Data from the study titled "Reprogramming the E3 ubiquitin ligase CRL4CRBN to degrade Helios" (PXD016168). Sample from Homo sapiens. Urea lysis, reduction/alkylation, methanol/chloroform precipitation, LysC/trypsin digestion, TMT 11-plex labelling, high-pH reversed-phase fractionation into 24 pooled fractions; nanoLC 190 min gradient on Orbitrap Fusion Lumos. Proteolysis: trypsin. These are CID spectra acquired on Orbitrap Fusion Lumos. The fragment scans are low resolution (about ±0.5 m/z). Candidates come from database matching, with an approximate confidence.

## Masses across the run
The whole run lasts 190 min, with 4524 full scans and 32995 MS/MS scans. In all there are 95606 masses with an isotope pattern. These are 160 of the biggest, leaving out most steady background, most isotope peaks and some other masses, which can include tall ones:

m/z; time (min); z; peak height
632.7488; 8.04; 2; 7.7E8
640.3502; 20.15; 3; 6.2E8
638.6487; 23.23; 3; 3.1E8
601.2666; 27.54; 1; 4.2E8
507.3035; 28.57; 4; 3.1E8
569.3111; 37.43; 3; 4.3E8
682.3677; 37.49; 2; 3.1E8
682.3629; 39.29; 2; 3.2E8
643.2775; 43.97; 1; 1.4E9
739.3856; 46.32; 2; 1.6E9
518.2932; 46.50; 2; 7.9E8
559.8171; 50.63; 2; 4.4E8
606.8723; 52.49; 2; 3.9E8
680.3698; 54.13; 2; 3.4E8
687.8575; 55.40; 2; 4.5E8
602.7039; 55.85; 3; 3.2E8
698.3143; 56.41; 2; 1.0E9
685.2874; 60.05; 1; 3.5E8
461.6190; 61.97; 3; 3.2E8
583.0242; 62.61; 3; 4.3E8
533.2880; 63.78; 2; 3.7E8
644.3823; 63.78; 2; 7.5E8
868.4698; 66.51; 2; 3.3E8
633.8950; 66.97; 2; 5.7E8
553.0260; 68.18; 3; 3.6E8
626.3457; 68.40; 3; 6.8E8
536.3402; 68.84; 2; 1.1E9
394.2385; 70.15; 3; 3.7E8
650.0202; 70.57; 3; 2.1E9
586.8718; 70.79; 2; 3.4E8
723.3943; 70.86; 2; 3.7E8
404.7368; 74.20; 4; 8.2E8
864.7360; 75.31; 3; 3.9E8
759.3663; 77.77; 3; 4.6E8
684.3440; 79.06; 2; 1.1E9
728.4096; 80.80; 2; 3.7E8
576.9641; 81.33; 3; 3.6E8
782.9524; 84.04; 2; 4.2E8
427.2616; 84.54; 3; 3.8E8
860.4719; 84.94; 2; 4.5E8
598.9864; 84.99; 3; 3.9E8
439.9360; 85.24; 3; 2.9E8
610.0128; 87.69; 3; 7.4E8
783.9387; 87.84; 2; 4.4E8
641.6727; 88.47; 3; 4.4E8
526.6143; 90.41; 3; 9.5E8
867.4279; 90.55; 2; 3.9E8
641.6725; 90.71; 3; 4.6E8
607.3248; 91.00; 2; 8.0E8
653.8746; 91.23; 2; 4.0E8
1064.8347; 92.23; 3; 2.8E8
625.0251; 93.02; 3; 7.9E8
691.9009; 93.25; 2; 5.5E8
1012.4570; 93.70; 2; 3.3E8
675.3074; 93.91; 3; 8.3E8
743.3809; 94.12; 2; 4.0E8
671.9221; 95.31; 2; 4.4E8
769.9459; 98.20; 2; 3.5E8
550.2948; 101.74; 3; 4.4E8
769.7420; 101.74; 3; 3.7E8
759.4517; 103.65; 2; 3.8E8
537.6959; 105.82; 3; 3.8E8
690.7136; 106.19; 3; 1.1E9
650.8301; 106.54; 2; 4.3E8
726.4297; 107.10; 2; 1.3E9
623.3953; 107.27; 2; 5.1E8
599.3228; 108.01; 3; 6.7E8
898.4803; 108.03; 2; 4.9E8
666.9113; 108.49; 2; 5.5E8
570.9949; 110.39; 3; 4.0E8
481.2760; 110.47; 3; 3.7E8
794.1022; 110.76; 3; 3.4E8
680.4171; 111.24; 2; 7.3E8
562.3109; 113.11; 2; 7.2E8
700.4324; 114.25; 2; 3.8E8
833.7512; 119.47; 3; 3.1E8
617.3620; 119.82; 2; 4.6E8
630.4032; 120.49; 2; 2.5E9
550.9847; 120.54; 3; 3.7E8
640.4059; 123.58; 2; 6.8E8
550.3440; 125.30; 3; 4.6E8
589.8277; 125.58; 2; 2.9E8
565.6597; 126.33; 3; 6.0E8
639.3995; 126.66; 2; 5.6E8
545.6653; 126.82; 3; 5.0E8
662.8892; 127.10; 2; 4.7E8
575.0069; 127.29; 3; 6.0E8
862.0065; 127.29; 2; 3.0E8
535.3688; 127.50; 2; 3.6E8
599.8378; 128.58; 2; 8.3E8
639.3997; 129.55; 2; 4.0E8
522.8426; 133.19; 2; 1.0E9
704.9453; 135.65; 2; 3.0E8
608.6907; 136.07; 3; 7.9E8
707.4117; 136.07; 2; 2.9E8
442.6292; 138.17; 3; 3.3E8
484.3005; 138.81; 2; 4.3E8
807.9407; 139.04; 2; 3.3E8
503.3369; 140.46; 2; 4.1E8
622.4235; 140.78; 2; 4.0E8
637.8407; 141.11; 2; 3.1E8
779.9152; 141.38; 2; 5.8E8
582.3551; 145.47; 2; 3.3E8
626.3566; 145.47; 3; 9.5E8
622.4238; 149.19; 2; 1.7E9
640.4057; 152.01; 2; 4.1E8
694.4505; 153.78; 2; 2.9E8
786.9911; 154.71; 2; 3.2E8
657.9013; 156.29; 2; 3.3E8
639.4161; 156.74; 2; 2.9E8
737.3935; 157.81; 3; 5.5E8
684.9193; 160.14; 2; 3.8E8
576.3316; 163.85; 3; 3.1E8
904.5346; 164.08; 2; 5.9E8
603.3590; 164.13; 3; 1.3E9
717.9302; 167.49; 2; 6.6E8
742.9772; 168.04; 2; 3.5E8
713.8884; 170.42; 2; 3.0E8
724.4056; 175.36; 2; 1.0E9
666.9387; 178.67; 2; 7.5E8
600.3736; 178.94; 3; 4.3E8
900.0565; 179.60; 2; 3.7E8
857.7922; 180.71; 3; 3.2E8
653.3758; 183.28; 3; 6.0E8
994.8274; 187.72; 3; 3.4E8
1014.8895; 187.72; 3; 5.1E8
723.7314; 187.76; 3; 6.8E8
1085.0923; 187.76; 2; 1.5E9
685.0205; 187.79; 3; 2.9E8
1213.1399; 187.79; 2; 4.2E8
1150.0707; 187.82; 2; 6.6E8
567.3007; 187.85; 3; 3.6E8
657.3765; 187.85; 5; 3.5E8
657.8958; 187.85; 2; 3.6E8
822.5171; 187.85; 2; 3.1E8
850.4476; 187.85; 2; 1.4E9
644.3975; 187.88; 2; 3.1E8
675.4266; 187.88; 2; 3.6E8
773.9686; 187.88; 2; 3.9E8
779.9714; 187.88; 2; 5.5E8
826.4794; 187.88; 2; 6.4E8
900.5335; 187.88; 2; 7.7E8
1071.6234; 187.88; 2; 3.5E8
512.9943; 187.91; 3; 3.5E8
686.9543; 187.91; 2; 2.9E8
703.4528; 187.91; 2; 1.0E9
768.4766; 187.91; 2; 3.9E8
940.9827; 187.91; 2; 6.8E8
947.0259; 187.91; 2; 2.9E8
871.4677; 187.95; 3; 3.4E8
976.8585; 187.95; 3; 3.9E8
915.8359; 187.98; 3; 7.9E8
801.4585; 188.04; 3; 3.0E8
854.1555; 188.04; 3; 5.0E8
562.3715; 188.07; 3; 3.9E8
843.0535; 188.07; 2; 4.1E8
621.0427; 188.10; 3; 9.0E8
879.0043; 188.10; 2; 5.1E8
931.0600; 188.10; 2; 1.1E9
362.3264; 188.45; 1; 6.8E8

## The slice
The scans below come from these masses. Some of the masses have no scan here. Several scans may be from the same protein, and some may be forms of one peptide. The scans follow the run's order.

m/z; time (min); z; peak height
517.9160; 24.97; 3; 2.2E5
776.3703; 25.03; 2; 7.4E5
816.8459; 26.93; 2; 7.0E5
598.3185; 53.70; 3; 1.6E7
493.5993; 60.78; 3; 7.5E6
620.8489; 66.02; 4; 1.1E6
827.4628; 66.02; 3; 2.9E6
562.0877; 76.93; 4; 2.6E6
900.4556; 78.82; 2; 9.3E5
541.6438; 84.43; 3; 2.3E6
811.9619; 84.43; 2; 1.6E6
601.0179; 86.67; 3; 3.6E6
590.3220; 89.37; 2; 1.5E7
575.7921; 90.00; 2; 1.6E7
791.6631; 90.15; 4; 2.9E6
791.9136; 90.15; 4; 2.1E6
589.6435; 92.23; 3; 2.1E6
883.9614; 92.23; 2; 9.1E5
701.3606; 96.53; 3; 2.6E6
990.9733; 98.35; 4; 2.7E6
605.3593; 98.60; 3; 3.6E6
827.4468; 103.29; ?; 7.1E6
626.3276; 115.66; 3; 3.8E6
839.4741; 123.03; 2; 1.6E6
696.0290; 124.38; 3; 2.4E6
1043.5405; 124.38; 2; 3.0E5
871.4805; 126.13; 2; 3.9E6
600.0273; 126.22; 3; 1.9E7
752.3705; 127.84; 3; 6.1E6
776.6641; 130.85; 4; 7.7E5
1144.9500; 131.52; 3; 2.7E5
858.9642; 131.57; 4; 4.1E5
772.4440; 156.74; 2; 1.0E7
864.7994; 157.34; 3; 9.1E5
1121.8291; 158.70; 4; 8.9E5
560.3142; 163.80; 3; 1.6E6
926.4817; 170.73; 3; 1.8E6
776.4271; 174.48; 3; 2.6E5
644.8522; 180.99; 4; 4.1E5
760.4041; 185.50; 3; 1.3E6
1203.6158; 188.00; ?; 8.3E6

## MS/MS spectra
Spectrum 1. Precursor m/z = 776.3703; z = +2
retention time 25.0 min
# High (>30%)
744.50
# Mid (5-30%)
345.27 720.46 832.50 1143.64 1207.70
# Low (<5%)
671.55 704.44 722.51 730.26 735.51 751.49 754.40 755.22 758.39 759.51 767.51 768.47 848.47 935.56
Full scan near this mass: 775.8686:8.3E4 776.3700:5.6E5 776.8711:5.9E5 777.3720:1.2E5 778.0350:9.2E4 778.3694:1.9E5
Proposed sequence: (tmt)-DPYDQSPM(ox)TPR
Probability correct: 90%
Protein: Histone-lysine N-methyltransferase 2C (KMT2C, Q8NEZ4)
Peak labels:
704.44 → y6
832.50 → y7
1207.70 → y10
345.27 → b1
720.46 → b4
848.47 → b5
935.56 → b6
767.51 → precursor-H2O 2+

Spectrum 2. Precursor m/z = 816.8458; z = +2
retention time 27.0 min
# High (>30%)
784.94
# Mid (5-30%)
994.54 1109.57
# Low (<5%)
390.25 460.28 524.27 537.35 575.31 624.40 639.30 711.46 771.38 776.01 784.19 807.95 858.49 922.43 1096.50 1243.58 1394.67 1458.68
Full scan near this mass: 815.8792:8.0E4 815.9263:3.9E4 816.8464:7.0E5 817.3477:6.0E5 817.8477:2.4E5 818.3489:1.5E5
Proposed sequence: (tmt)-C(cam)FSSPADDSM(ox)DR
Probability correct: 99%
Protein: Hsp70-binding protein 1 (HSPBP1, Q9NZL4)
Peak labels:
524.27 → y4
639.30 → y5
922.43 → y8
1096.50 → y10
1243.58 → y11
390.25 → b1
537.35 → b2
624.40 → b3
711.46 → b4
994.54 → b7
1109.57 → b8
1458.68 → b11
807.95 → precursor-H2O 2+

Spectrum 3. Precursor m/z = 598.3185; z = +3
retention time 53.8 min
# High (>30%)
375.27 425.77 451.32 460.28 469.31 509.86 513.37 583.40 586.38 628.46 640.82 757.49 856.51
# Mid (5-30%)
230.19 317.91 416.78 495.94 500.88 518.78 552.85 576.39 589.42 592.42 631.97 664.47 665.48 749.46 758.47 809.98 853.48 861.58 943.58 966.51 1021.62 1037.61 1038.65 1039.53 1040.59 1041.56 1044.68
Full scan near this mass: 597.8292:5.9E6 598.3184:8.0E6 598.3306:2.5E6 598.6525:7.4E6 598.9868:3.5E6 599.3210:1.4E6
Proposed sequence: (tmt)-HGPLDTSVEDPQLR
Probability correct: 99%
Protein: Arf-GAP with GTPase, ANK repeat and PH domain-containing protein 2 (AGAP2, Q99490)
Peak labels:
513.37 → y4
628.46 → y5
757.49 → y6
856.51 → y7
943.58 → y8
1044.68 → y9
317.91 → b4 2+
749.46 → b5
375.27 → b5 2+
425.77 → b6 2+
469.31 → b7 2+
518.78 → b8 2+
583.40 → b9 2+
640.82 → b10 2+
809.98 → b13 2+
460.28 → b7-H2O 2+
509.86 → b8-H2O 2+
631.97 → b10-H2O 2+
592.42 → precursor-H2O 3+
758.47 → y6 isotope

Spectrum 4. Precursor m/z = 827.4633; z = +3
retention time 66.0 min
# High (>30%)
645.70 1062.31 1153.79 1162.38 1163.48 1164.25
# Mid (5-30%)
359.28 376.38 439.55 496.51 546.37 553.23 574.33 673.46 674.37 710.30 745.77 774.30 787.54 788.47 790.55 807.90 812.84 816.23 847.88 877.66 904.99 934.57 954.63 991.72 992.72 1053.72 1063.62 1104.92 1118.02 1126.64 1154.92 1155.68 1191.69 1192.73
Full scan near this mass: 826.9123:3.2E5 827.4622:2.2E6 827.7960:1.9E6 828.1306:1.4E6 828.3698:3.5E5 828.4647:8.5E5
Proposed sequence: (tmt)-ESQVNFQEGQLNSGK(tmt)K(tmt)
Probability correct: 99%
Protein: Centromere protein F (CENPF, P49454)
Peak labels:
376.38 → y1
790.55 → y3
877.66 → y4
439.55 → y4 2+
991.72 → y5
496.51 → y5 2+
1104.92 → y6
553.23 → y6 2+
645.70 → y8 2+
710.30 → y9 2+
774.30 → y10 2+
847.88 → y11 2+
904.99 → y12 2+
359.28 → b1
574.33 → b3
673.46 → b4
787.54 → b5
934.57 → b6
1191.69 → b8
745.77 → b11 2+
546.37 → a3
674.37 → b4 isotope
788.47 → b5 isotope
992.72 → y5 isotope

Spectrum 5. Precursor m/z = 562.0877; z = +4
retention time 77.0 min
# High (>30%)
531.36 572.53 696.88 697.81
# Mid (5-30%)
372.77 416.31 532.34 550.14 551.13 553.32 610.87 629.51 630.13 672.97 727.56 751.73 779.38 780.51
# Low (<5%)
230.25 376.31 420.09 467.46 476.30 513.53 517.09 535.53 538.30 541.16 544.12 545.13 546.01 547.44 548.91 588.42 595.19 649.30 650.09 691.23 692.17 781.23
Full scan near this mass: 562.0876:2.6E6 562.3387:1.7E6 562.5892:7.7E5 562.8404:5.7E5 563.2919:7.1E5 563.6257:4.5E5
Proposed sequence: (tmt)-ADDGRPFPQVIK(tmt)SK(tmt)
Probability correct: 99%
Protein: Fructose-bisphosphate aldolase A (ALDOA, P04075)
Peak labels:
376.31 → y1
629.51 → y7 2+
751.73 → y9 2+
572.53 → y11 3+
610.87 → y12 3+
416.31 → b2
531.36 → b3
588.42 → b4
372.77 → b5 2+
532.34 → b3 isotope

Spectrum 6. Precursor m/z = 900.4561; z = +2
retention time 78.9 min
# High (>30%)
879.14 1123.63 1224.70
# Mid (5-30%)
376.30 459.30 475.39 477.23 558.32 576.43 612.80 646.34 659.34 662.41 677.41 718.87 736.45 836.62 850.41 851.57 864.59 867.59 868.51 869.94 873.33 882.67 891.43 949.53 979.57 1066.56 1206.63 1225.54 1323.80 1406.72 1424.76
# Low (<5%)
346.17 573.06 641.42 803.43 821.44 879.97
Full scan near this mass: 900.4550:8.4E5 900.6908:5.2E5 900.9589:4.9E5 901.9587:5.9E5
Proposed sequence: ESFLVTGSQDC(cam)TVK(tmt)
Probability correct: 99%
Protein: Transducin beta-like protein 3 (TBL3, Q12788)
Peak labels:
376.30 → y1
475.39 → y2
736.45 → y4
851.57 → y5
979.57 → y6
1066.56 → y7
1123.63 → y8
1224.70 → y9
1323.80 → y10
662.41 → y10 2+
718.87 → y11 2+
477.23 → b4
677.41 → b6
821.44 → b8
949.53 → b9
1424.76 → b13
346.17 → b3-H2O
459.30 → b4-H2O
558.32 → b5-H2O
659.34 → b6-H2O
803.43 → b8-H2O
1406.72 → b13-H2O
576.43 → y3 or b5
1206.63 → y9-H2O or b11-H2O
891.43 → precursor-H2O 2+
1225.54 → y9 isotope

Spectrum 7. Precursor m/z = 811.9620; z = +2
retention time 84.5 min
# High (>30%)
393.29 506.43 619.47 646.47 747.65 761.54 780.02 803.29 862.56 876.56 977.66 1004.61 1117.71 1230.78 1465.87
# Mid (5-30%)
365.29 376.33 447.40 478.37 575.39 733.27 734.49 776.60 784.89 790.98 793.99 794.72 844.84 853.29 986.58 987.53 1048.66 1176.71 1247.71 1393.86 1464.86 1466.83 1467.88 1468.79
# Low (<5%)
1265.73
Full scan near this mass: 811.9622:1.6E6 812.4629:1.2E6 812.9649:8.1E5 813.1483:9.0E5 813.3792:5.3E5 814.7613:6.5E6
Proposed sequence: (tmt)-YLLQDDAQAK(tmt)
Probability correct: 99%
Protein: Trem-like transcript 2 protein (TREML2, Q5T2D2)
Peak labels:
376.33 → y1
447.40 → y2
575.39 → y3
646.47 → y4
761.54 → y5
876.56 → y6
1004.61 → y7
1117.71 → y8
1230.78 → y9
393.29 → b1
506.43 → b2
619.47 → b3
747.65 → b4
862.56 → b5
977.66 → b6
1048.66 → b7
1176.71 → b8
1247.71 → b9
986.58 → y7-H2O
987.53 → y7-NH3
365.29 → a1
478.37 → a2
803.29 → precursor-H2O 2+

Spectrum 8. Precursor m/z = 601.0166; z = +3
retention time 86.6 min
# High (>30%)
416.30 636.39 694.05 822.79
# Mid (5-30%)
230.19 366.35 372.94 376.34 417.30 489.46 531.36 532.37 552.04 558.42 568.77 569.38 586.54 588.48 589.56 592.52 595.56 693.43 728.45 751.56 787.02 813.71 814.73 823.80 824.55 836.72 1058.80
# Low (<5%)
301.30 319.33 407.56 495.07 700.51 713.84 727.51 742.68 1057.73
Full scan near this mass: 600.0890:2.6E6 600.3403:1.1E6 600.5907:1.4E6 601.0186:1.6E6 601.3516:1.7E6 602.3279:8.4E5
Against scan 5, the neutral mass is about 444.29 Da lighter. Recurring here: scan 5's b2, b3, b5 2+ and y1. Moved by the same mass, divided by the ion's charge: scan 5's y7 2+ to 407.56 (y5 2+ here).
Proposed sequence: (tmt)-ADDGRPFPQVIK(tmt)
Probability correct: 99%
Protein: Fructose-bisphosphate aldolase A (ALDOA, P04075)
Peak labels:
376.34 → y1
489.46 → y2
813.71 → y5
407.56 → y5 2+
1057.73 → y7
636.39 → y9 2+
693.43 → y10 2+
301.30 → b1
416.30 → b2
531.36 → b3
372.94 → b5 2+
727.51 → b5-NH3
417.30 → b2 isotope
532.37 → b3 isotope

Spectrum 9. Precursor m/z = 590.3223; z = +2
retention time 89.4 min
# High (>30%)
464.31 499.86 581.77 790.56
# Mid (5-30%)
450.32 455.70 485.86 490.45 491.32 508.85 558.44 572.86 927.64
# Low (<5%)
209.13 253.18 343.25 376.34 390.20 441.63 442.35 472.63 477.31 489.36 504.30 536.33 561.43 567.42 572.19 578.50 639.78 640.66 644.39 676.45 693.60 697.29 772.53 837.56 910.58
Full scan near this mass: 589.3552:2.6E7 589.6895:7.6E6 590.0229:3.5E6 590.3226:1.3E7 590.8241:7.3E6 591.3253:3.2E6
Proposed sequence: (tmt)-LFVSNHAY
Probability correct: 99%
Protein: Fructose-bisphosphate aldolase A (ALDOA, P04075)
Peak labels:
253.18 → y2
390.20 → y3
490.45 → b2
676.45 → b4
790.56 → b5
927.64 → b6
464.31 → b6 2+
499.86 → b7 2+
772.53 → b5-H2O
581.77 → precursor-H2O 2+

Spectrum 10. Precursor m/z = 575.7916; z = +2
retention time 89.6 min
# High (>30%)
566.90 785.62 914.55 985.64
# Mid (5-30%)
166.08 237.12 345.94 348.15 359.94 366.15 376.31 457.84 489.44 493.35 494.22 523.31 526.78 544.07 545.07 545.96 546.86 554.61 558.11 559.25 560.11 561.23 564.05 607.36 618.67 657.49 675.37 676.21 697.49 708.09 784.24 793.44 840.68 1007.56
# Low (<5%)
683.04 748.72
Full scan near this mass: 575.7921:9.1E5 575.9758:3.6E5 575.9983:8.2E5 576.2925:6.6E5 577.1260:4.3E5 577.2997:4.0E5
Proposed sequence: (tmt)-QWLQEAM(ox)
Probability correct: 99%
Protein: Hsp70-binding protein 1 (HSPBP1, Q9NZL4)
Peak labels:
166.08 → y1
237.12 → y2
366.15 → y3
494.22 → y4
607.36 → y5
793.44 → y6
657.49 → b3
785.62 → b4
914.55 → b5
985.64 → b6
348.15 → y3-H2O
566.90 → precursor-H2O 2+

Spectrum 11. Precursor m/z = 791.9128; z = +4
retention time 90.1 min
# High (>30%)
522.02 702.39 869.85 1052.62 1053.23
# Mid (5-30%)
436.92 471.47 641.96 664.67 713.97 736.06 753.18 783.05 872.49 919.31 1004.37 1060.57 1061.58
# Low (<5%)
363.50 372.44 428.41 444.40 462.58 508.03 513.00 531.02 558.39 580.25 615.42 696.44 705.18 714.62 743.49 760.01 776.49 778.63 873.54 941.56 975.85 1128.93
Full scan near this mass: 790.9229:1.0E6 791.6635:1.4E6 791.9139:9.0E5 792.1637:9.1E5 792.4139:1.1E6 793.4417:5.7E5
Proposed sequence: (tmt)-DVNGQESTPGIVPDAVQVHTEEQQK(tmt) as its M+1 isotope
Probability correct: 95%
Protein: Histone-lysine N-methyltransferase 2C (KMT2C, Q8NEZ4)
Peak labels:
919.31 → y14 2+
975.85 → y15 2+
1004.37 → y16 2+
1052.62 → y17 2+
702.39 → y17 3+
444.40 → b2
558.39 → b3
1060.57 → b8
713.97 → b12 2+
941.56 → b7-H2O
436.92 → b6 2+ or y5-H2O 2+
869.85 → y13 2+ or y22 3+
1061.58 → b8 isotope

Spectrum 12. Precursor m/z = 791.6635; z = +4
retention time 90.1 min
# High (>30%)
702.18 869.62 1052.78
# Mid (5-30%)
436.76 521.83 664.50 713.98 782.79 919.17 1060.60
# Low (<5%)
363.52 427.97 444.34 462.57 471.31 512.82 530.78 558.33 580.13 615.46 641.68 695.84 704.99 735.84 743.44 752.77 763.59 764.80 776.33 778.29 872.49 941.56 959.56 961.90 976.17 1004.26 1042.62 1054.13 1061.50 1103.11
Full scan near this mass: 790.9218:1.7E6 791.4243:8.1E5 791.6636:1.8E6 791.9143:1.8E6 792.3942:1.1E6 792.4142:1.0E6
Proposed sequence: (tmt)-DVNGQESTPGIVPDAVQVHTEEQQK(tmt)
Probability correct: 90%
Protein: Histone-lysine N-methyltransferase 2C (KMT2C, Q8NEZ4)
Peak labels:
763.59 → y11 2+
869.62 → y13 2+
919.17 → y14 2+
1004.26 → y16 2+
1052.78 → y17 2+
702.18 → y17 3+
444.34 → b2
558.33 → b3
959.56 → b7
1060.60 → b8
713.98 → b12 2+
941.56 → b7-H2O
521.83 → b8-H2O 2+
704.99 → b12-H2O 2+
1061.50 → b8 isotope

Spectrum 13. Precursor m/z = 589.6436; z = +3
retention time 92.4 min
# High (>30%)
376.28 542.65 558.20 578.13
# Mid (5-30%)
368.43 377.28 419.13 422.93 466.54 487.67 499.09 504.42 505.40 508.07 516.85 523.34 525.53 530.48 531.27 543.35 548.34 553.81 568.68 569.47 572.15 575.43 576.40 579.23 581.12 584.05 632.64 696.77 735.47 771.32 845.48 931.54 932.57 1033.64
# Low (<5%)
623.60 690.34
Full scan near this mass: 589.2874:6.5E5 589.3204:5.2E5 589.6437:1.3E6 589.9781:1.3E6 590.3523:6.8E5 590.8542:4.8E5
Proposed sequence: (tmt)-LWDEASTC(cam)AQK(tmt)
Probability correct: 99%
Protein: Cell division cycle protein 23 homolog (CDC23, Q9UJX2)
Peak labels:
376.28 → y1
504.42 → y2
575.43 → y3
735.47 → y4
368.43 → y4 2+
419.13 → y5 2+
422.93 → b5 2+
931.54 → b6
466.54 → b6 2+
516.85 → b7 2+
632.64 → b9 2+
696.77 → b10 2+
508.07 → b7-H2O 2+
377.28 → y1 isotope
505.40 → y2 isotope
576.40 → y3 isotope

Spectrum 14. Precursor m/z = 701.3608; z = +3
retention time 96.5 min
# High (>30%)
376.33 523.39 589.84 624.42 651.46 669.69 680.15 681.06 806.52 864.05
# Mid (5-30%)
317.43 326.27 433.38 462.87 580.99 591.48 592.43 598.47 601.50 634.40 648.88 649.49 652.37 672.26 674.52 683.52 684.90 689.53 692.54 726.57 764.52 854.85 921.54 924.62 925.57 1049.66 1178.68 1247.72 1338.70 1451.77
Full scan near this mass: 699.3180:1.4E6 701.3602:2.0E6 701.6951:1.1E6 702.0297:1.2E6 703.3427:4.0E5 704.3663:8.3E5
Proposed sequence: (tmt)-SFQTLDQEC(cam)IQM(ox)K(tmt)
Probability correct: 99%
Protein: Centromere protein F (CENPF, P49454)
Peak labels:
376.33 → y1
523.39 → y2
651.46 → y3
326.27 → y3 2+
764.52 → y4
924.62 → y5
462.87 → y5 2+
591.48 → y7 2+
648.88 → y8 2+
592.43 → b3
806.52 → b5
921.54 → b6
1049.66 → b7
1178.68 → b8
589.84 → b8 2+
1338.70 → b9
669.69 → b9 2+
1451.77 → b10
726.57 → b10 2+
864.05 → b12 2+
634.40 → y3-NH3
580.99 → b8-H2O 2+
652.37 → y3 isotope
925.57 → y5 isotope

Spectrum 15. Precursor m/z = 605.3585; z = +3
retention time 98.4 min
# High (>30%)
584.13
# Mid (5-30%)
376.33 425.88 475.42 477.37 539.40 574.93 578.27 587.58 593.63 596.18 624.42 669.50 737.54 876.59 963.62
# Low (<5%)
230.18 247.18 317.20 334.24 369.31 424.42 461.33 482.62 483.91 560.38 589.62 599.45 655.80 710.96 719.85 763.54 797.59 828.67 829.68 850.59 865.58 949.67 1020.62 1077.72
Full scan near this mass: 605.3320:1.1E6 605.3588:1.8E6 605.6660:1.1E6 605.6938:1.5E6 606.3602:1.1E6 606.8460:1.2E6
Proposed sequence: (tmt)-LHLQEVQLM(ox)TK(tmt)
Probability correct: 99%
Protein: Centromere protein F (CENPF, P49454)
Peak labels:
376.33 → y1
477.37 → y2
624.42 → y3
737.54 → y4
865.58 → y5
850.59 → b5
425.88 → b5 2+
949.67 → b6
475.42 → b6 2+
1077.72 → b7
539.40 → b7 2+
596.18 → b8 2+
669.50 → b9 2+
719.85 → b10 2+
710.96 → b10-H2O 2+
599.45 → precursor-H2O 3+

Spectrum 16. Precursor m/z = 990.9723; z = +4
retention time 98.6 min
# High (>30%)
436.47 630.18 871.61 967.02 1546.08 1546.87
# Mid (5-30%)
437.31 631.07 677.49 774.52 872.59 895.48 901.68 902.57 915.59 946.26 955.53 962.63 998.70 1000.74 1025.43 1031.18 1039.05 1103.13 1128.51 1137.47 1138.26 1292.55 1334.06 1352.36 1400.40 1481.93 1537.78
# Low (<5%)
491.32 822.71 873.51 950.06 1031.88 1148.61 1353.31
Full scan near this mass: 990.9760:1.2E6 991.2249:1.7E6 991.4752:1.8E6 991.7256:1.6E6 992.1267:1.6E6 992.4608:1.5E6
Proposed sequence: (tmt)-ITETGAVK(tmt)PTGEC(cam)SGEQS(ph)PDTNYEPPGEDK(tmt)
Probability correct: 60%
Close rivals: (tmt)-ITETGAVK(tmt)PTGEC(cam)S(ph)GEQSPDTNYEPPGEDK(tmt) - 15%; (tmt)-ITETGAVK(tmt)PTGEC(cam)SGEQSPDT(ph)NYEPPGEDK(tmt) - 5%; another sequence or form - 20%
Protein: Centromere protein F (CENPF, P49454), if the peptide is right
Peak labels, assuming the first:
491.32 → y2
677.49 → y4
774.52 → y5
871.61 → y6
436.47 → y6 2+
1000.74 → y7
1352.36 → y22 2+
901.68 → b7
630.18 → b8 2+
1292.55 → b20 2+
1546.08 → b24 2+
1031.18 → y17-H3PO4 2+
1137.47 → b18-H3PO4 2+
872.59 → y6 isotope
902.57 → b7 isotope

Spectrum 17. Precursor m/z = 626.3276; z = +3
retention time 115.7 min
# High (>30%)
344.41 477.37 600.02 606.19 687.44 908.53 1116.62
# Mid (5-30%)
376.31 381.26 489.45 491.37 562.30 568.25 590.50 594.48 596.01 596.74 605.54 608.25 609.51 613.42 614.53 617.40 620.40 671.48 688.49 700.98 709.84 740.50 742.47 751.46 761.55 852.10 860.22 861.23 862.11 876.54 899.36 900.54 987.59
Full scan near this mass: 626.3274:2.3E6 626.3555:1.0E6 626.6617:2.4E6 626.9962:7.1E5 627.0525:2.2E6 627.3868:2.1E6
Proposed sequence: (tmt)-YSFLC(cam)SEHFTK(tmt)
Probability correct: 99%
Protein: Peroxynitrite isomerase THAP4 (THAP4, Q8WY91)
Peak labels:
376.31 → y1
477.37 → y2
761.55 → y4
381.26 → y4 2+
489.45 → y6 2+
740.50 → b4
900.54 → b5
987.59 → b6
1116.62 → b7
700.98 → b9 2+
751.46 → b10 2+
609.51 → b3-H2O
742.47 → b10-H2O 2+
620.40 → precursor-H2O 3+

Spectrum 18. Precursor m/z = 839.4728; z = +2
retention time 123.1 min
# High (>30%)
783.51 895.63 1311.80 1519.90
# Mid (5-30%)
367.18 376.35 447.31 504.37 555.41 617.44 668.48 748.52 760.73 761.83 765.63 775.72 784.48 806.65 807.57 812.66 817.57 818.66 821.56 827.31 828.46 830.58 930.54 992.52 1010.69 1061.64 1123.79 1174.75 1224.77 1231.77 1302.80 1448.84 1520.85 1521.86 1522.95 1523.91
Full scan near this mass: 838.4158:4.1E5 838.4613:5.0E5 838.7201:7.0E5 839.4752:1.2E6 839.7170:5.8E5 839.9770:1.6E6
Proposed sequence: (tmt)-HSTLDFMLGAK(tmt)
Probability correct: 99%
Protein: Spermine synthase (SMS, P52788)
Peak labels:
376.35 → y1
447.31 → y2
504.37 → y3
617.44 → y4
748.52 → y5
895.63 → y6
1010.69 → y7
1123.79 → y8
1224.77 → y9
1311.80 → y10
367.18 → b1
555.41 → b3
668.48 → b4
783.51 → b5
930.54 → b6
1061.64 → b7
1174.75 → b8
1231.77 → b9
1302.80 → b10
992.52 → y7-H2O
830.58 → precursor-H2O 2+
784.48 → b5 isotope

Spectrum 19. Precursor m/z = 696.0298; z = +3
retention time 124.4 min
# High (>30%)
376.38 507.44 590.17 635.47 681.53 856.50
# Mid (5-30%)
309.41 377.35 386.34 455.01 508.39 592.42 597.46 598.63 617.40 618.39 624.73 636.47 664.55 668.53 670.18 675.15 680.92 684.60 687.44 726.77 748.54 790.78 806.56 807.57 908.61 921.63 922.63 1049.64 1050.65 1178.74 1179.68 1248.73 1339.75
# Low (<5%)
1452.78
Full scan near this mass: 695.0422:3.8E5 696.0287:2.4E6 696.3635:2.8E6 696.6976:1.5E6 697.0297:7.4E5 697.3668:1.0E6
Against scan 14, the neutral mass is about 15.99 Da lighter. Recurring here: scan 14's b5, b6, b7, b8, b8 2+, b9 2+, b10 2+ and y1. Moved by the same mass, divided by the ion's charge: that scan's y2 to 507.44, y3 to 635.47, y4 to 748.54, y5 to 908.61, y5 2+ to 455.01.
Proposed sequence: (tmt)-SFQTLDQEC(cam)IQMK(tmt)
Probability correct: 99%
Protein: Centromere protein F (CENPF, P49454)
Peak labels:
376.38 → y1
507.44 → y2
635.47 → y3
748.54 → y4
908.61 → y5
455.01 → y5 2+
592.42 → b3
806.56 → b5
921.63 → b6
1049.64 → b7
1178.74 → b8
590.17 → b8 2+
670.18 → b9 2+
726.77 → b10 2+
790.78 → b11 2+
617.40 → y3-H2O
618.39 → y3-NH3
377.35 → y1 isotope
508.39 → y2 isotope
636.47 → y3 isotope

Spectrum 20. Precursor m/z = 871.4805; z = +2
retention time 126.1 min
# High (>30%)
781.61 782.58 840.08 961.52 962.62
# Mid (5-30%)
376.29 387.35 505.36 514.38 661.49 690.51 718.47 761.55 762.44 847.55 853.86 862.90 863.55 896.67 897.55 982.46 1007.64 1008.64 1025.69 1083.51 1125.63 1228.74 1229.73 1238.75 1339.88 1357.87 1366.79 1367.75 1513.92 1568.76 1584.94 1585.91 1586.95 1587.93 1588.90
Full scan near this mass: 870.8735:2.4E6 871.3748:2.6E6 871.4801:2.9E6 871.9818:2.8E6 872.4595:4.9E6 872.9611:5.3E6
Proposed sequence: (tmt)-GVQGFQDYIEK(tmt)
Probability correct: 99%
Protein: Constitutive coactivator of PPAR-gamma-like protein 1 (FAM120A, Q9NZB2)
Peak labels:
376.29 → y1
505.36 → y2
781.61 → y4
896.67 → y5
1228.74 → y8
514.38 → b3
718.47 → b5
961.52 → b7
1366.79 → b10
1007.64 → y6-NH3
690.51 → a5

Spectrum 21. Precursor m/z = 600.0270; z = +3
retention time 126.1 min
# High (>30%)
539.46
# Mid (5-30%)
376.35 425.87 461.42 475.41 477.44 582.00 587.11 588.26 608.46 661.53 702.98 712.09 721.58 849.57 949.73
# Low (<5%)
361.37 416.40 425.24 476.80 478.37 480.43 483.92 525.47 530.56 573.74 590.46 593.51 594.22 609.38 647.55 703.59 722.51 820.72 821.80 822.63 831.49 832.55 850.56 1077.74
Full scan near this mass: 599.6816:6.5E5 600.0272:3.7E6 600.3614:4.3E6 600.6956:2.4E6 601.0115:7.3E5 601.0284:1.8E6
Compared with scan 15, this peptide measures about 15.99 Da lighter. The peaks in common include scan 15's b6, y1 and y2. Shifted by that mass, divided by the ion's charge: that scan's b9 2+ to 661.53, b10 2+ to 712.09, y3 to 608.46, y5 to 849.57.
Proposed sequence: (tmt)-LHLQEVQLMTK(tmt)
Probability correct: 99%
Protein: Centromere protein F (CENPF, P49454)
Peak labels:
376.35 → y1
477.44 → y2
608.46 → y3
849.57 → y5
480.43 → b2
593.51 → b3
949.73 → b6
661.53 → b9 2+
712.09 → b10 2+
590.46 → y3-H2O
416.40 → y5-H2O 2+
587.11 → b8-H2O 2+
702.98 → b10-H2O 2+
539.46 → y7 2+ or b7 2+
721.58 → y4 or b4
478.37 → y2 isotope
609.38 → y3 isotope

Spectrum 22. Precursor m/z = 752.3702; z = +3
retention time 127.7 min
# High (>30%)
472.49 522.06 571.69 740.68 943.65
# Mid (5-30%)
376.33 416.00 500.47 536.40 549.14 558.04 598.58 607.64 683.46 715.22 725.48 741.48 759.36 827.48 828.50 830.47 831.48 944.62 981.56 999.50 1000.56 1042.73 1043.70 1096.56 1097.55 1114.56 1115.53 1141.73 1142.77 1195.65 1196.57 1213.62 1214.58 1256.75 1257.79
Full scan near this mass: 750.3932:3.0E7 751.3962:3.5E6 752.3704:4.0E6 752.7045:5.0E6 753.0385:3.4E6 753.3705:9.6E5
Proposed sequence: (tmt)-DDDIAALVVDN(deam)GSGM(ox)C(cam)K(tmt)
Probability correct: 90%
Protein: Actin, cytoplasmic 1 (ACTB, P60709)
Peak labels:
376.33 → y1
536.40 → y2
683.46 → y3
827.48 → y5
999.50 → y7
500.47 → y7 2+
1114.56 → y8
558.04 → y8 2+
1213.62 → y9
607.64 → y9 2+
759.36 → b5
830.47 → b6
416.00 → b6 2+
943.65 → b7
472.49 → b7 2+
1042.73 → b8
522.06 → b8 2+
1141.73 → b9
571.69 → b9 2+
1256.75 → b10
715.22 → b12 2+
981.56 → y7-H2O
1096.56 → y8-H2O
1195.65 → y9-H2O
1196.57 → y9-NH3
598.58 → y9-H2O 2+
740.68 → y4 or y12-NH3 2+
828.50 → y5 isotope
831.48 → b6 isotope
944.62 → b7 isotope
1000.56 → y7 isotope
1097.55 → y8-H2O isotope

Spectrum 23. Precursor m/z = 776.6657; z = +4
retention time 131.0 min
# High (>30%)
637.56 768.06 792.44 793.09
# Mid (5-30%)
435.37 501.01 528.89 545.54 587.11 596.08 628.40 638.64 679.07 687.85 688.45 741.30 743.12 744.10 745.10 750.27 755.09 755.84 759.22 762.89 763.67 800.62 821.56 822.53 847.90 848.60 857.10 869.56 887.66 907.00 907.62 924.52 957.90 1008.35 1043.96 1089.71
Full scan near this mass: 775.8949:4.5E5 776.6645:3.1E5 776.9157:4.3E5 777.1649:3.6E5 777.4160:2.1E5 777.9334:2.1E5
Proposed sequence: (tmt)-LEQTVSMATTTQPMTQHLHVTYK(tmt)
Probability correct: 90%
Protein: Peroxynitrite isomerase THAP4 (THAP4, Q8WY91)
Peak labels:
792.44 → y11 2+
528.89 → y11 3+
907.00 → y13 2+
957.90 → y14 2+
1008.35 → y15 2+
1043.96 → y16 2+
887.66 → b6
1089.71 → b8
762.89 → y18-H2O 3+
869.56 → b6-H2O
687.85 → b11-H2O 2+
800.62 → b5 or b13-H2O 2+

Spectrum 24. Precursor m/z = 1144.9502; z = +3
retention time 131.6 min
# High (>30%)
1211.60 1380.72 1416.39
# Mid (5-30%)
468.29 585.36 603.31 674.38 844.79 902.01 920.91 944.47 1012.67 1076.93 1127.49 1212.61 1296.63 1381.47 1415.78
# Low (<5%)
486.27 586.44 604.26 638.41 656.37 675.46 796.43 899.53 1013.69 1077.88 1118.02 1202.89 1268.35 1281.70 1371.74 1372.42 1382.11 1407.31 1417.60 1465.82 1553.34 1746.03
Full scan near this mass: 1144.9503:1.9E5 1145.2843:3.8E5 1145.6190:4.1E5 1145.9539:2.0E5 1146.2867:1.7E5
Proposed sequence: (ac)-STATTVAPAGIPATPGPVNPPPPEVSNPSK(tmt)PGR
Probability correct: 90%
Protein: Bromodomain-containing protein 3 (BRD3, Q15059)
Peak labels:
844.79 → y14 2+
1076.93 → y19 2+
1127.49 → y20 2+
1211.60 → y22 2+
1296.63 → y24 2+
1380.72 → y26 2+
920.91 → y26 3+
1415.78 → y27 2+
944.47 → y27 3+
603.31 → b6
674.38 → b7
899.53 → b10
1012.67 → b11
1281.70 → b14
1746.03 → b19
486.27 → b5-H2O
585.36 → b6-H2O
656.37 → b7-H2O
586.44 → b6-H2O isotope
604.26 → b6 isotope
675.46 → b7 isotope
1013.69 → b11 isotope

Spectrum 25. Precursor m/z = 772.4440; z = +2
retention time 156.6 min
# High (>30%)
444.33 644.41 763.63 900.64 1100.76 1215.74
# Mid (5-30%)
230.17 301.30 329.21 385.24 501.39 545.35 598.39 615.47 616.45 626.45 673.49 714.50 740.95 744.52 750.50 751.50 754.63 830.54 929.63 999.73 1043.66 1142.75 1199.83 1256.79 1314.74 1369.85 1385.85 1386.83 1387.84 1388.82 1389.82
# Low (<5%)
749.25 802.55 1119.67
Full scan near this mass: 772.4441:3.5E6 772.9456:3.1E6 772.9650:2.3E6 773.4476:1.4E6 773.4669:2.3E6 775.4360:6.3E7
Proposed sequence: (tmt)-VDTVWVNVGGLR
Probability correct: 99%
Protein: tRNA (guanine(6)-N(2))-methyltransferase THUMP3 (THUMPD3, Q9BV44)
Peak labels:
501.39 → y5
615.47 → y6
714.50 → y7
900.64 → y8
999.73 → y9
1100.76 → y10
1215.74 → y11
329.21 → b1
444.33 → b2
545.35 → b3
644.41 → b4
830.54 → b5
929.63 → b6
1043.66 → b7
1142.75 → b8
1199.83 → b9
1256.79 → b10
1369.85 → b11
385.24 → y4-NH3
598.39 → y6-NH3
626.45 → b4-H2O
301.30 → a1
802.55 → a5
763.63 → precursor-H2O 2+

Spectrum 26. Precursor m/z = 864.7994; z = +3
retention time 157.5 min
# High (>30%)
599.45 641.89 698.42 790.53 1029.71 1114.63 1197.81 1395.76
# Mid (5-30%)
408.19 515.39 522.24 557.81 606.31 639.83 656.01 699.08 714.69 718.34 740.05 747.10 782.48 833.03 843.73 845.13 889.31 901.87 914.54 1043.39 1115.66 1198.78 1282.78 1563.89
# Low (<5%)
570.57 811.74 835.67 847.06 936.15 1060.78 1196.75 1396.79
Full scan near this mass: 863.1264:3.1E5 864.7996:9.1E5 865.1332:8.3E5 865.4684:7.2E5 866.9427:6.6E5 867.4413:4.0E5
Proposed sequence: (tmt)-M(ox)PDEPVEAPALPAPAAPMVSK(tmt)
Probability correct: 90%
Protein: Bromodomain-containing protein 3 (BRD3, Q15059)
Peak labels:
790.53 → y5
1029.71 → y8
515.39 → y8 2+
1197.81 → y10
599.45 → y10 2+
656.01 → y11 2+
740.05 → y13 2+
718.34 → b4
914.54 → b6
1043.39 → b7
1114.63 → b8
557.81 → b8 2+
606.31 → b9 2+
1282.78 → b10
641.89 → b10 2+
1395.76 → b11
698.42 → b11 2+
747.10 → b12 2+
1563.89 → b13
782.48 → b13 2+
1115.66 → b8 isotope
1198.78 → y10 isotope
1396.79 → b11 isotope

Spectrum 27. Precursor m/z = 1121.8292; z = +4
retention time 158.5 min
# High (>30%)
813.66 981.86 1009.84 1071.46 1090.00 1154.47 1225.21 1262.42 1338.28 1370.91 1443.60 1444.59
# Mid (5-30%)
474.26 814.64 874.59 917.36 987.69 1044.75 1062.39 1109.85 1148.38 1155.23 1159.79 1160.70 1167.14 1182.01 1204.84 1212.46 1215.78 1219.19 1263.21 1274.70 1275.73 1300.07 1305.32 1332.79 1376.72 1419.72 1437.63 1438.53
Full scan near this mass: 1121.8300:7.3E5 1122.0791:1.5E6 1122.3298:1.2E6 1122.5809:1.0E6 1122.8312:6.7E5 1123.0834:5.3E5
Proposed sequence: (tmt)-EDVSTLIGDDLASC(cam)K(tmt)DETDESSK(tmt)EETEPQVLK(tmt)
Probability correct: 99%
Protein: tRNA (guanine(6)-N(2))-methyltransferase THUMP3 (THUMPD3, Q9BV44)
Peak labels:
813.66 → y5
917.36 → y12 2+
981.86 → y13 2+
1009.84 → y20 3+
474.26 → b2
874.59 → b6
987.69 → b7
1044.75 → b8
1159.79 → b9
1274.70 → b10
1204.84 → b18 2+
1262.42 → b19 2+
1182.01 → b26 3+
1300.07 → b29 3+
1332.79 → b30 3+
1090.00 → b16 2+ or y15 2+
1154.47 → y16 2+ or b17 2+
814.64 → y5 isotope
1160.70 → b9 isotope
1275.73 → b10 isotope

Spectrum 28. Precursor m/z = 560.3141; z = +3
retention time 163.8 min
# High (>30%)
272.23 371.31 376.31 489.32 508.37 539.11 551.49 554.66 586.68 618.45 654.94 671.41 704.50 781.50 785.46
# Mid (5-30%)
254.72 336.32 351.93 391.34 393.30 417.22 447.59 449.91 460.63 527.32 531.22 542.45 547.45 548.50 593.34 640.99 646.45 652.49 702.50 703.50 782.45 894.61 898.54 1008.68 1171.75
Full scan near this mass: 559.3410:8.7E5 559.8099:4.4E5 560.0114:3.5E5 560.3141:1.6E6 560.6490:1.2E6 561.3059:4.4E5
Proposed sequence: (tmt)-GIFAYLNYHVPR
Probability correct: 99%
Protein: Glutamine--fructose-6-phosphate aminotransferase [isomerizing] 1 (GFPT1, Q06210)
Peak labels:
272.23 → y2
371.31 → y3
508.37 → y4
254.72 → y4 2+
671.41 → y5
336.32 → y5 2+
785.46 → y6
393.30 → y6 2+
898.54 → y7
449.91 → y7 2+
531.22 → y8 2+
547.45 → b3
618.45 → b4
781.50 → b5
894.61 → b6
1008.68 → b7
1171.75 → b8
586.68 → b8 2+
654.94 → b9 2+
704.50 → b10 2+
554.66 → precursor-H2O 3+
782.45 → b5 isotope

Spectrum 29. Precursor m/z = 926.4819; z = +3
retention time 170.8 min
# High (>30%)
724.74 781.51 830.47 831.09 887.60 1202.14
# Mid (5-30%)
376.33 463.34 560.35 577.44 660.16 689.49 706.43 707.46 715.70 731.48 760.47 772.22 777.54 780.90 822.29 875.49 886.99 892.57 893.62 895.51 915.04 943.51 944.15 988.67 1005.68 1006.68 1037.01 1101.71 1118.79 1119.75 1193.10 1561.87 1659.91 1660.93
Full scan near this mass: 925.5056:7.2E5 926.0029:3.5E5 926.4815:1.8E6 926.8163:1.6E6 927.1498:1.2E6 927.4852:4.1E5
Proposed sequence: (tmt)-ELQMSEENQELVILDAENSK(tmt)
Probability correct: 90%
Protein: Centromere protein F (CENPF, P49454)
Peak labels:
376.33 → y1
463.34 → y2
577.44 → y3
706.43 → y4
777.54 → y5
892.57 → y6
1005.68 → y7
1118.79 → y8
731.48 → b4
660.16 → b9 2+
724.74 → b10 2+
780.90 → b11 2+
1659.91 → b12
830.47 → b12 2+
886.99 → b13 2+
943.51 → b14 2+
1037.01 → b16 2+
689.49 → y4-NH3
760.47 → y5-NH3
875.49 → y6-NH3
988.67 → y7-NH3
715.70 → b10-H2O 2+
772.22 → b11-H2O 2+
707.46 → y4 isotope
893.62 → y6 isotope
1006.68 → y7 isotope
1119.75 → y8 isotope

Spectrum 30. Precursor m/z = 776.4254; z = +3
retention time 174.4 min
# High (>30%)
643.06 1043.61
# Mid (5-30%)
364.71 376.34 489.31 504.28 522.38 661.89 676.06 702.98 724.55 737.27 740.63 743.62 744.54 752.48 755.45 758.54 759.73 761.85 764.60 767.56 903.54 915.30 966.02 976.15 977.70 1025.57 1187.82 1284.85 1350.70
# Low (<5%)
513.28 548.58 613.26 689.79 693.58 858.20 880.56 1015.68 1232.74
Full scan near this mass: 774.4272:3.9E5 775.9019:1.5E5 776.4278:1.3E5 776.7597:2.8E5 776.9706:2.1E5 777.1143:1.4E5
Proposed sequence: (tmt)-N(deam)HMDITTPPLPPVAPEVLR
Probability correct: 95%
Protein: Constitutive coactivator of PPAR-gamma-like protein 1 (FAM120A, Q9NZB2)
Peak labels:
880.56 → y8
977.70 → y9
489.31 → y9 2+
1187.82 → y11
1284.85 → y12
643.06 → y12 2+
693.58 → y13 2+
661.89 → y18 3+
364.71 → b4 2+
1043.61 → b7
522.38 → b7 2+
1350.70 → b10
676.06 → b10 2+
724.55 → b11 2+
1025.57 → b7-H2O

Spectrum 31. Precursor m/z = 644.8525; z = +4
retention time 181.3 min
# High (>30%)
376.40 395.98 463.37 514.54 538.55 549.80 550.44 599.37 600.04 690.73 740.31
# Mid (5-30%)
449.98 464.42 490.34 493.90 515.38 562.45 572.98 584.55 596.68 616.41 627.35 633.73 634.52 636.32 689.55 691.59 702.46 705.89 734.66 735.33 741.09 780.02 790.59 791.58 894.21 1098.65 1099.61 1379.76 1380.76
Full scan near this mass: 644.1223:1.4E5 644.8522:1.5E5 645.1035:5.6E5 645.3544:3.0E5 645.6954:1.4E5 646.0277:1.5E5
Compared with scan 26, the neutral mass is about 16.00 Da lighter. Shared peaks include that scan's y5, y10 2+ and y13 2+. Moved by the same mass, divided by the ion's charge: scan 26's b4 to 702.46, b8 to 1098.65, b10 2+ to 633.73, b11 to 1379.76, b11 2+ to 690.73.
Proposed sequence: (tmt)-MPDEPVEAPALPAPAAPMVSK(tmt)
Probability correct: 99%
Protein: Bromodomain-containing protein 3 (BRD3, Q15059)
Peak labels:
376.40 → y1
463.37 → y2
562.45 → y3
790.59 → y5
395.98 → y5 2+
599.37 → y10 2+
740.31 → y13 2+
702.46 → b4
449.98 → b6 2+
514.54 → b7 2+
1098.65 → b8
633.73 → b10 2+
1379.76 → b11
690.73 → b11 2+
894.21 → b16 2+
464.42 → y2 isotope
1099.61 → b8 isotope
1380.76 → b11 isotope

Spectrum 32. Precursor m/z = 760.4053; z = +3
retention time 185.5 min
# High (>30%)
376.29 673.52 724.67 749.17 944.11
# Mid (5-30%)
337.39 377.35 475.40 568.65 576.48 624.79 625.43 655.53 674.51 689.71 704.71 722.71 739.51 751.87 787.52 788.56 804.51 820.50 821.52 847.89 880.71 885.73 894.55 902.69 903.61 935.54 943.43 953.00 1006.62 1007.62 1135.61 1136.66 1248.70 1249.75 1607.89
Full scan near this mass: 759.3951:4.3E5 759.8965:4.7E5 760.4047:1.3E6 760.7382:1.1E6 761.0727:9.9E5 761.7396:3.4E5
Proposed sequence: (tmt)-GFSEGLWEIENN(deam)PTVK(tmt)
Probability correct: 50%
Close rivals: (tmt)-GFSEGLWEIEN(deam)NPTVK(tmt) - 45%
Protein: Hepatoma-derived growth factor (HDGF, P51858)
Peak labels, assuming the first:
376.29 → y1
475.40 → y2
576.48 → y3
673.52 → y4
337.39 → y4 2+
788.56 → y5
902.69 → y6
820.50 → b6
1006.62 → b7
1135.61 → b8
568.65 → b8 2+
1248.70 → b9
624.79 → b9 2+
689.71 → b10 2+
655.53 → y4-H2O
943.43 → b15-H2O 2+
377.35 → y1 isotope
674.51 → y4 isotope
821.52 → b6 isotope

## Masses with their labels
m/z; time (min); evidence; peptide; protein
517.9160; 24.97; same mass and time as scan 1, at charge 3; (tmt)-DPYDQSPM(ox)TPR; KMT2C
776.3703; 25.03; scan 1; (tmt)-DPYDQSPM(ox)TPR; KMT2C
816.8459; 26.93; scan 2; (tmt)-C(cam)FSSPADDSM(ox)DR; HSPBP1
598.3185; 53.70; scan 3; (tmt)-HGPLDTSVEDPQLR; AGAP2
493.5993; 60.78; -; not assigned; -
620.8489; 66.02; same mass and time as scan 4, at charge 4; (tmt)-ESQVNFQEGQLNSGK(tmt)K(tmt); CENPF
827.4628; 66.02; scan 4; (tmt)-ESQVNFQEGQLNSGK(tmt)K(tmt); CENPF
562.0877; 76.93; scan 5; (tmt)-ADDGRPFPQVIK(tmt)SK(tmt); ALDOA
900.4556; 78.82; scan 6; ESFLVTGSQDC(cam)TVK(tmt); TBL3
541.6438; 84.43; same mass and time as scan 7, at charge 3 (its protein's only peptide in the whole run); (tmt)-YLLQDDAQAK(tmt); TREML2 (rests on one peptide)
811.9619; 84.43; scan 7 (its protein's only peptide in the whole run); (tmt)-YLLQDDAQAK(tmt); TREML2 (rests on one peptide)
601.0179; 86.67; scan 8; (tmt)-ADDGRPFPQVIK(tmt); ALDOA
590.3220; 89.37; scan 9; (tmt)-LFVSNHAY; ALDOA
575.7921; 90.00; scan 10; (tmt)-QWLQEAM(ox); HSPBP1
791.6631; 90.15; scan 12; (tmt)-DVNGQESTPGIVPDAVQVHTEEQQK(tmt); KMT2C
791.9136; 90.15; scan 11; (tmt)-DVNGQESTPGIVPDAVQVHTEEQQK(tmt) as its M+1 isotope; KMT2C
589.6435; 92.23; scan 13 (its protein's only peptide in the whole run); (tmt)-LWDEASTC(cam)AQK(tmt); CDC23 (rests on one peptide)
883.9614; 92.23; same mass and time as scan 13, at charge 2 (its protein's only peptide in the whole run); (tmt)-LWDEASTC(cam)AQK(tmt); CDC23 (rests on one peptide)
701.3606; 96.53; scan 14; (tmt)-SFQTLDQEC(cam)IQM(ox)K(tmt); CENPF
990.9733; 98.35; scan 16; (tmt)-ITETGAVK(tmt)PTGEC(cam)SGEQS(ph)PDTNYEPPGEDK(tmt) (uncertain); CENPF, if the peptide is right
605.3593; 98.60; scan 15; (tmt)-LHLQEVQLM(ox)TK(tmt); CENPF
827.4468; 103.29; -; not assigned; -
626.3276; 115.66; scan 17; (tmt)-YSFLC(cam)SEHFTK(tmt); THAP4
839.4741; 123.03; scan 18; (tmt)-HSTLDFMLGAK(tmt); SMS
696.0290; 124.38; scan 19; (tmt)-SFQTLDQEC(cam)IQMK(tmt); CENPF
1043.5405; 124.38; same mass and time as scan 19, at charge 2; (tmt)-SFQTLDQEC(cam)IQMK(tmt); CENPF
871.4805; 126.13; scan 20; (tmt)-GVQGFQDYIEK(tmt); FAM120A
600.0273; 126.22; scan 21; (tmt)-LHLQEVQLMTK(tmt); CENPF
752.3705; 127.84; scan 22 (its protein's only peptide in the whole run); (tmt)-DDDIAALVVDN(deam)GSGM(ox)C(cam)K(tmt); ACTB (rests on one peptide)
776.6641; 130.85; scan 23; (tmt)-LEQTVSMATTTQPMTQHLHVTYK(tmt); THAP4
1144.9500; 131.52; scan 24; (ac)-STATTVAPAGIPATPGPVNPPPPEVSNPSK(tmt)PGR; BRD3
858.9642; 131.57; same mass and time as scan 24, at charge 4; (ac)-STATTVAPAGIPATPGPVNPPPPEVSNPSK(tmt)PGR; BRD3
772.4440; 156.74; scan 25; (tmt)-VDTVWVNVGGLR; THUMPD3
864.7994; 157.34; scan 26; (tmt)-M(ox)PDEPVEAPALPAPAAPMVSK(tmt); BRD3
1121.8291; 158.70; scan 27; (tmt)-EDVSTLIGDDLASC(cam)K(tmt)DETDESSK(tmt)EETEPQVLK(tmt); THUMPD3
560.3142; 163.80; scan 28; (tmt)-GIFAYLNYHVPR; GFPT1
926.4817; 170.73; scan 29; (tmt)-ELQMSEENQELVILDAENSK(tmt); CENPF
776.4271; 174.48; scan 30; (tmt)-N(deam)HMDITTPPLPPVAPEVLR; FAM120A
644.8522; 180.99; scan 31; (tmt)-MPDEPVEAPALPAPAAPMVSK(tmt); BRD3
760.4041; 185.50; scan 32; (tmt)-GFSEGLWEIENN(deam)PTVK(tmt) (site uncertain); HDGF
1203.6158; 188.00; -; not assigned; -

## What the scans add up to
- Scans 1, 11 and 12: 2 peptides of Histone-lysine N-methyltransferase 2C (KMT2C, Q8NEZ4). These scans cover residues 565-589 and 2297-2307 of its 4911 residues.
- Scans 2 and 10: 2 peptides of Hsp70-binding protein 1 (HSPBP1, Q9NZL4). These scans cover residues 73-79 and 348-359 of its 359 residues.
- Scans 4, 14, 15, 19, 21 and 29: 4 peptides of Centromere protein F (CENPF, P49454). These scans cover residues 94-109, 406-418, 1811-1821 and 2162-2181 of its 3114 residues. Scan 16 may belong here too.
- Scans 5, 8 and 9: 3 peptides of Fructose-bisphosphate aldolase A (ALDOA, P04075). These scans cover residues 88-101 and 357-364 of its 364 residues.
- Scans 17 and 23: 2 peptides of Peroxynitrite isomerase THAP4 (THAP4, Q8WY91). These scans cover residues 52-62 and 551-573 of its 577 residues.
- Scans 20 and 30: 2 peptides of Constitutive coactivator of PPAR-gamma-like protein 1 (FAM120A, Q9NZB2). These scans cover residues 2-12 and 539-557 of its 1118 residues.
- Scans 24, 26 and 31: 2 peptides of Bromodomain-containing protein 3 (BRD3, Q15059). These scans cover residues 2-34 and 415-435 of its 726 residues.
- Scans 25 and 27: 2 peptides of tRNA (guanine(6)-N(2))-methyltransferase THUMP3 (THUMPD3, Q9BV44). These scans cover residues 195-226 and 465-476 of its 507 residues.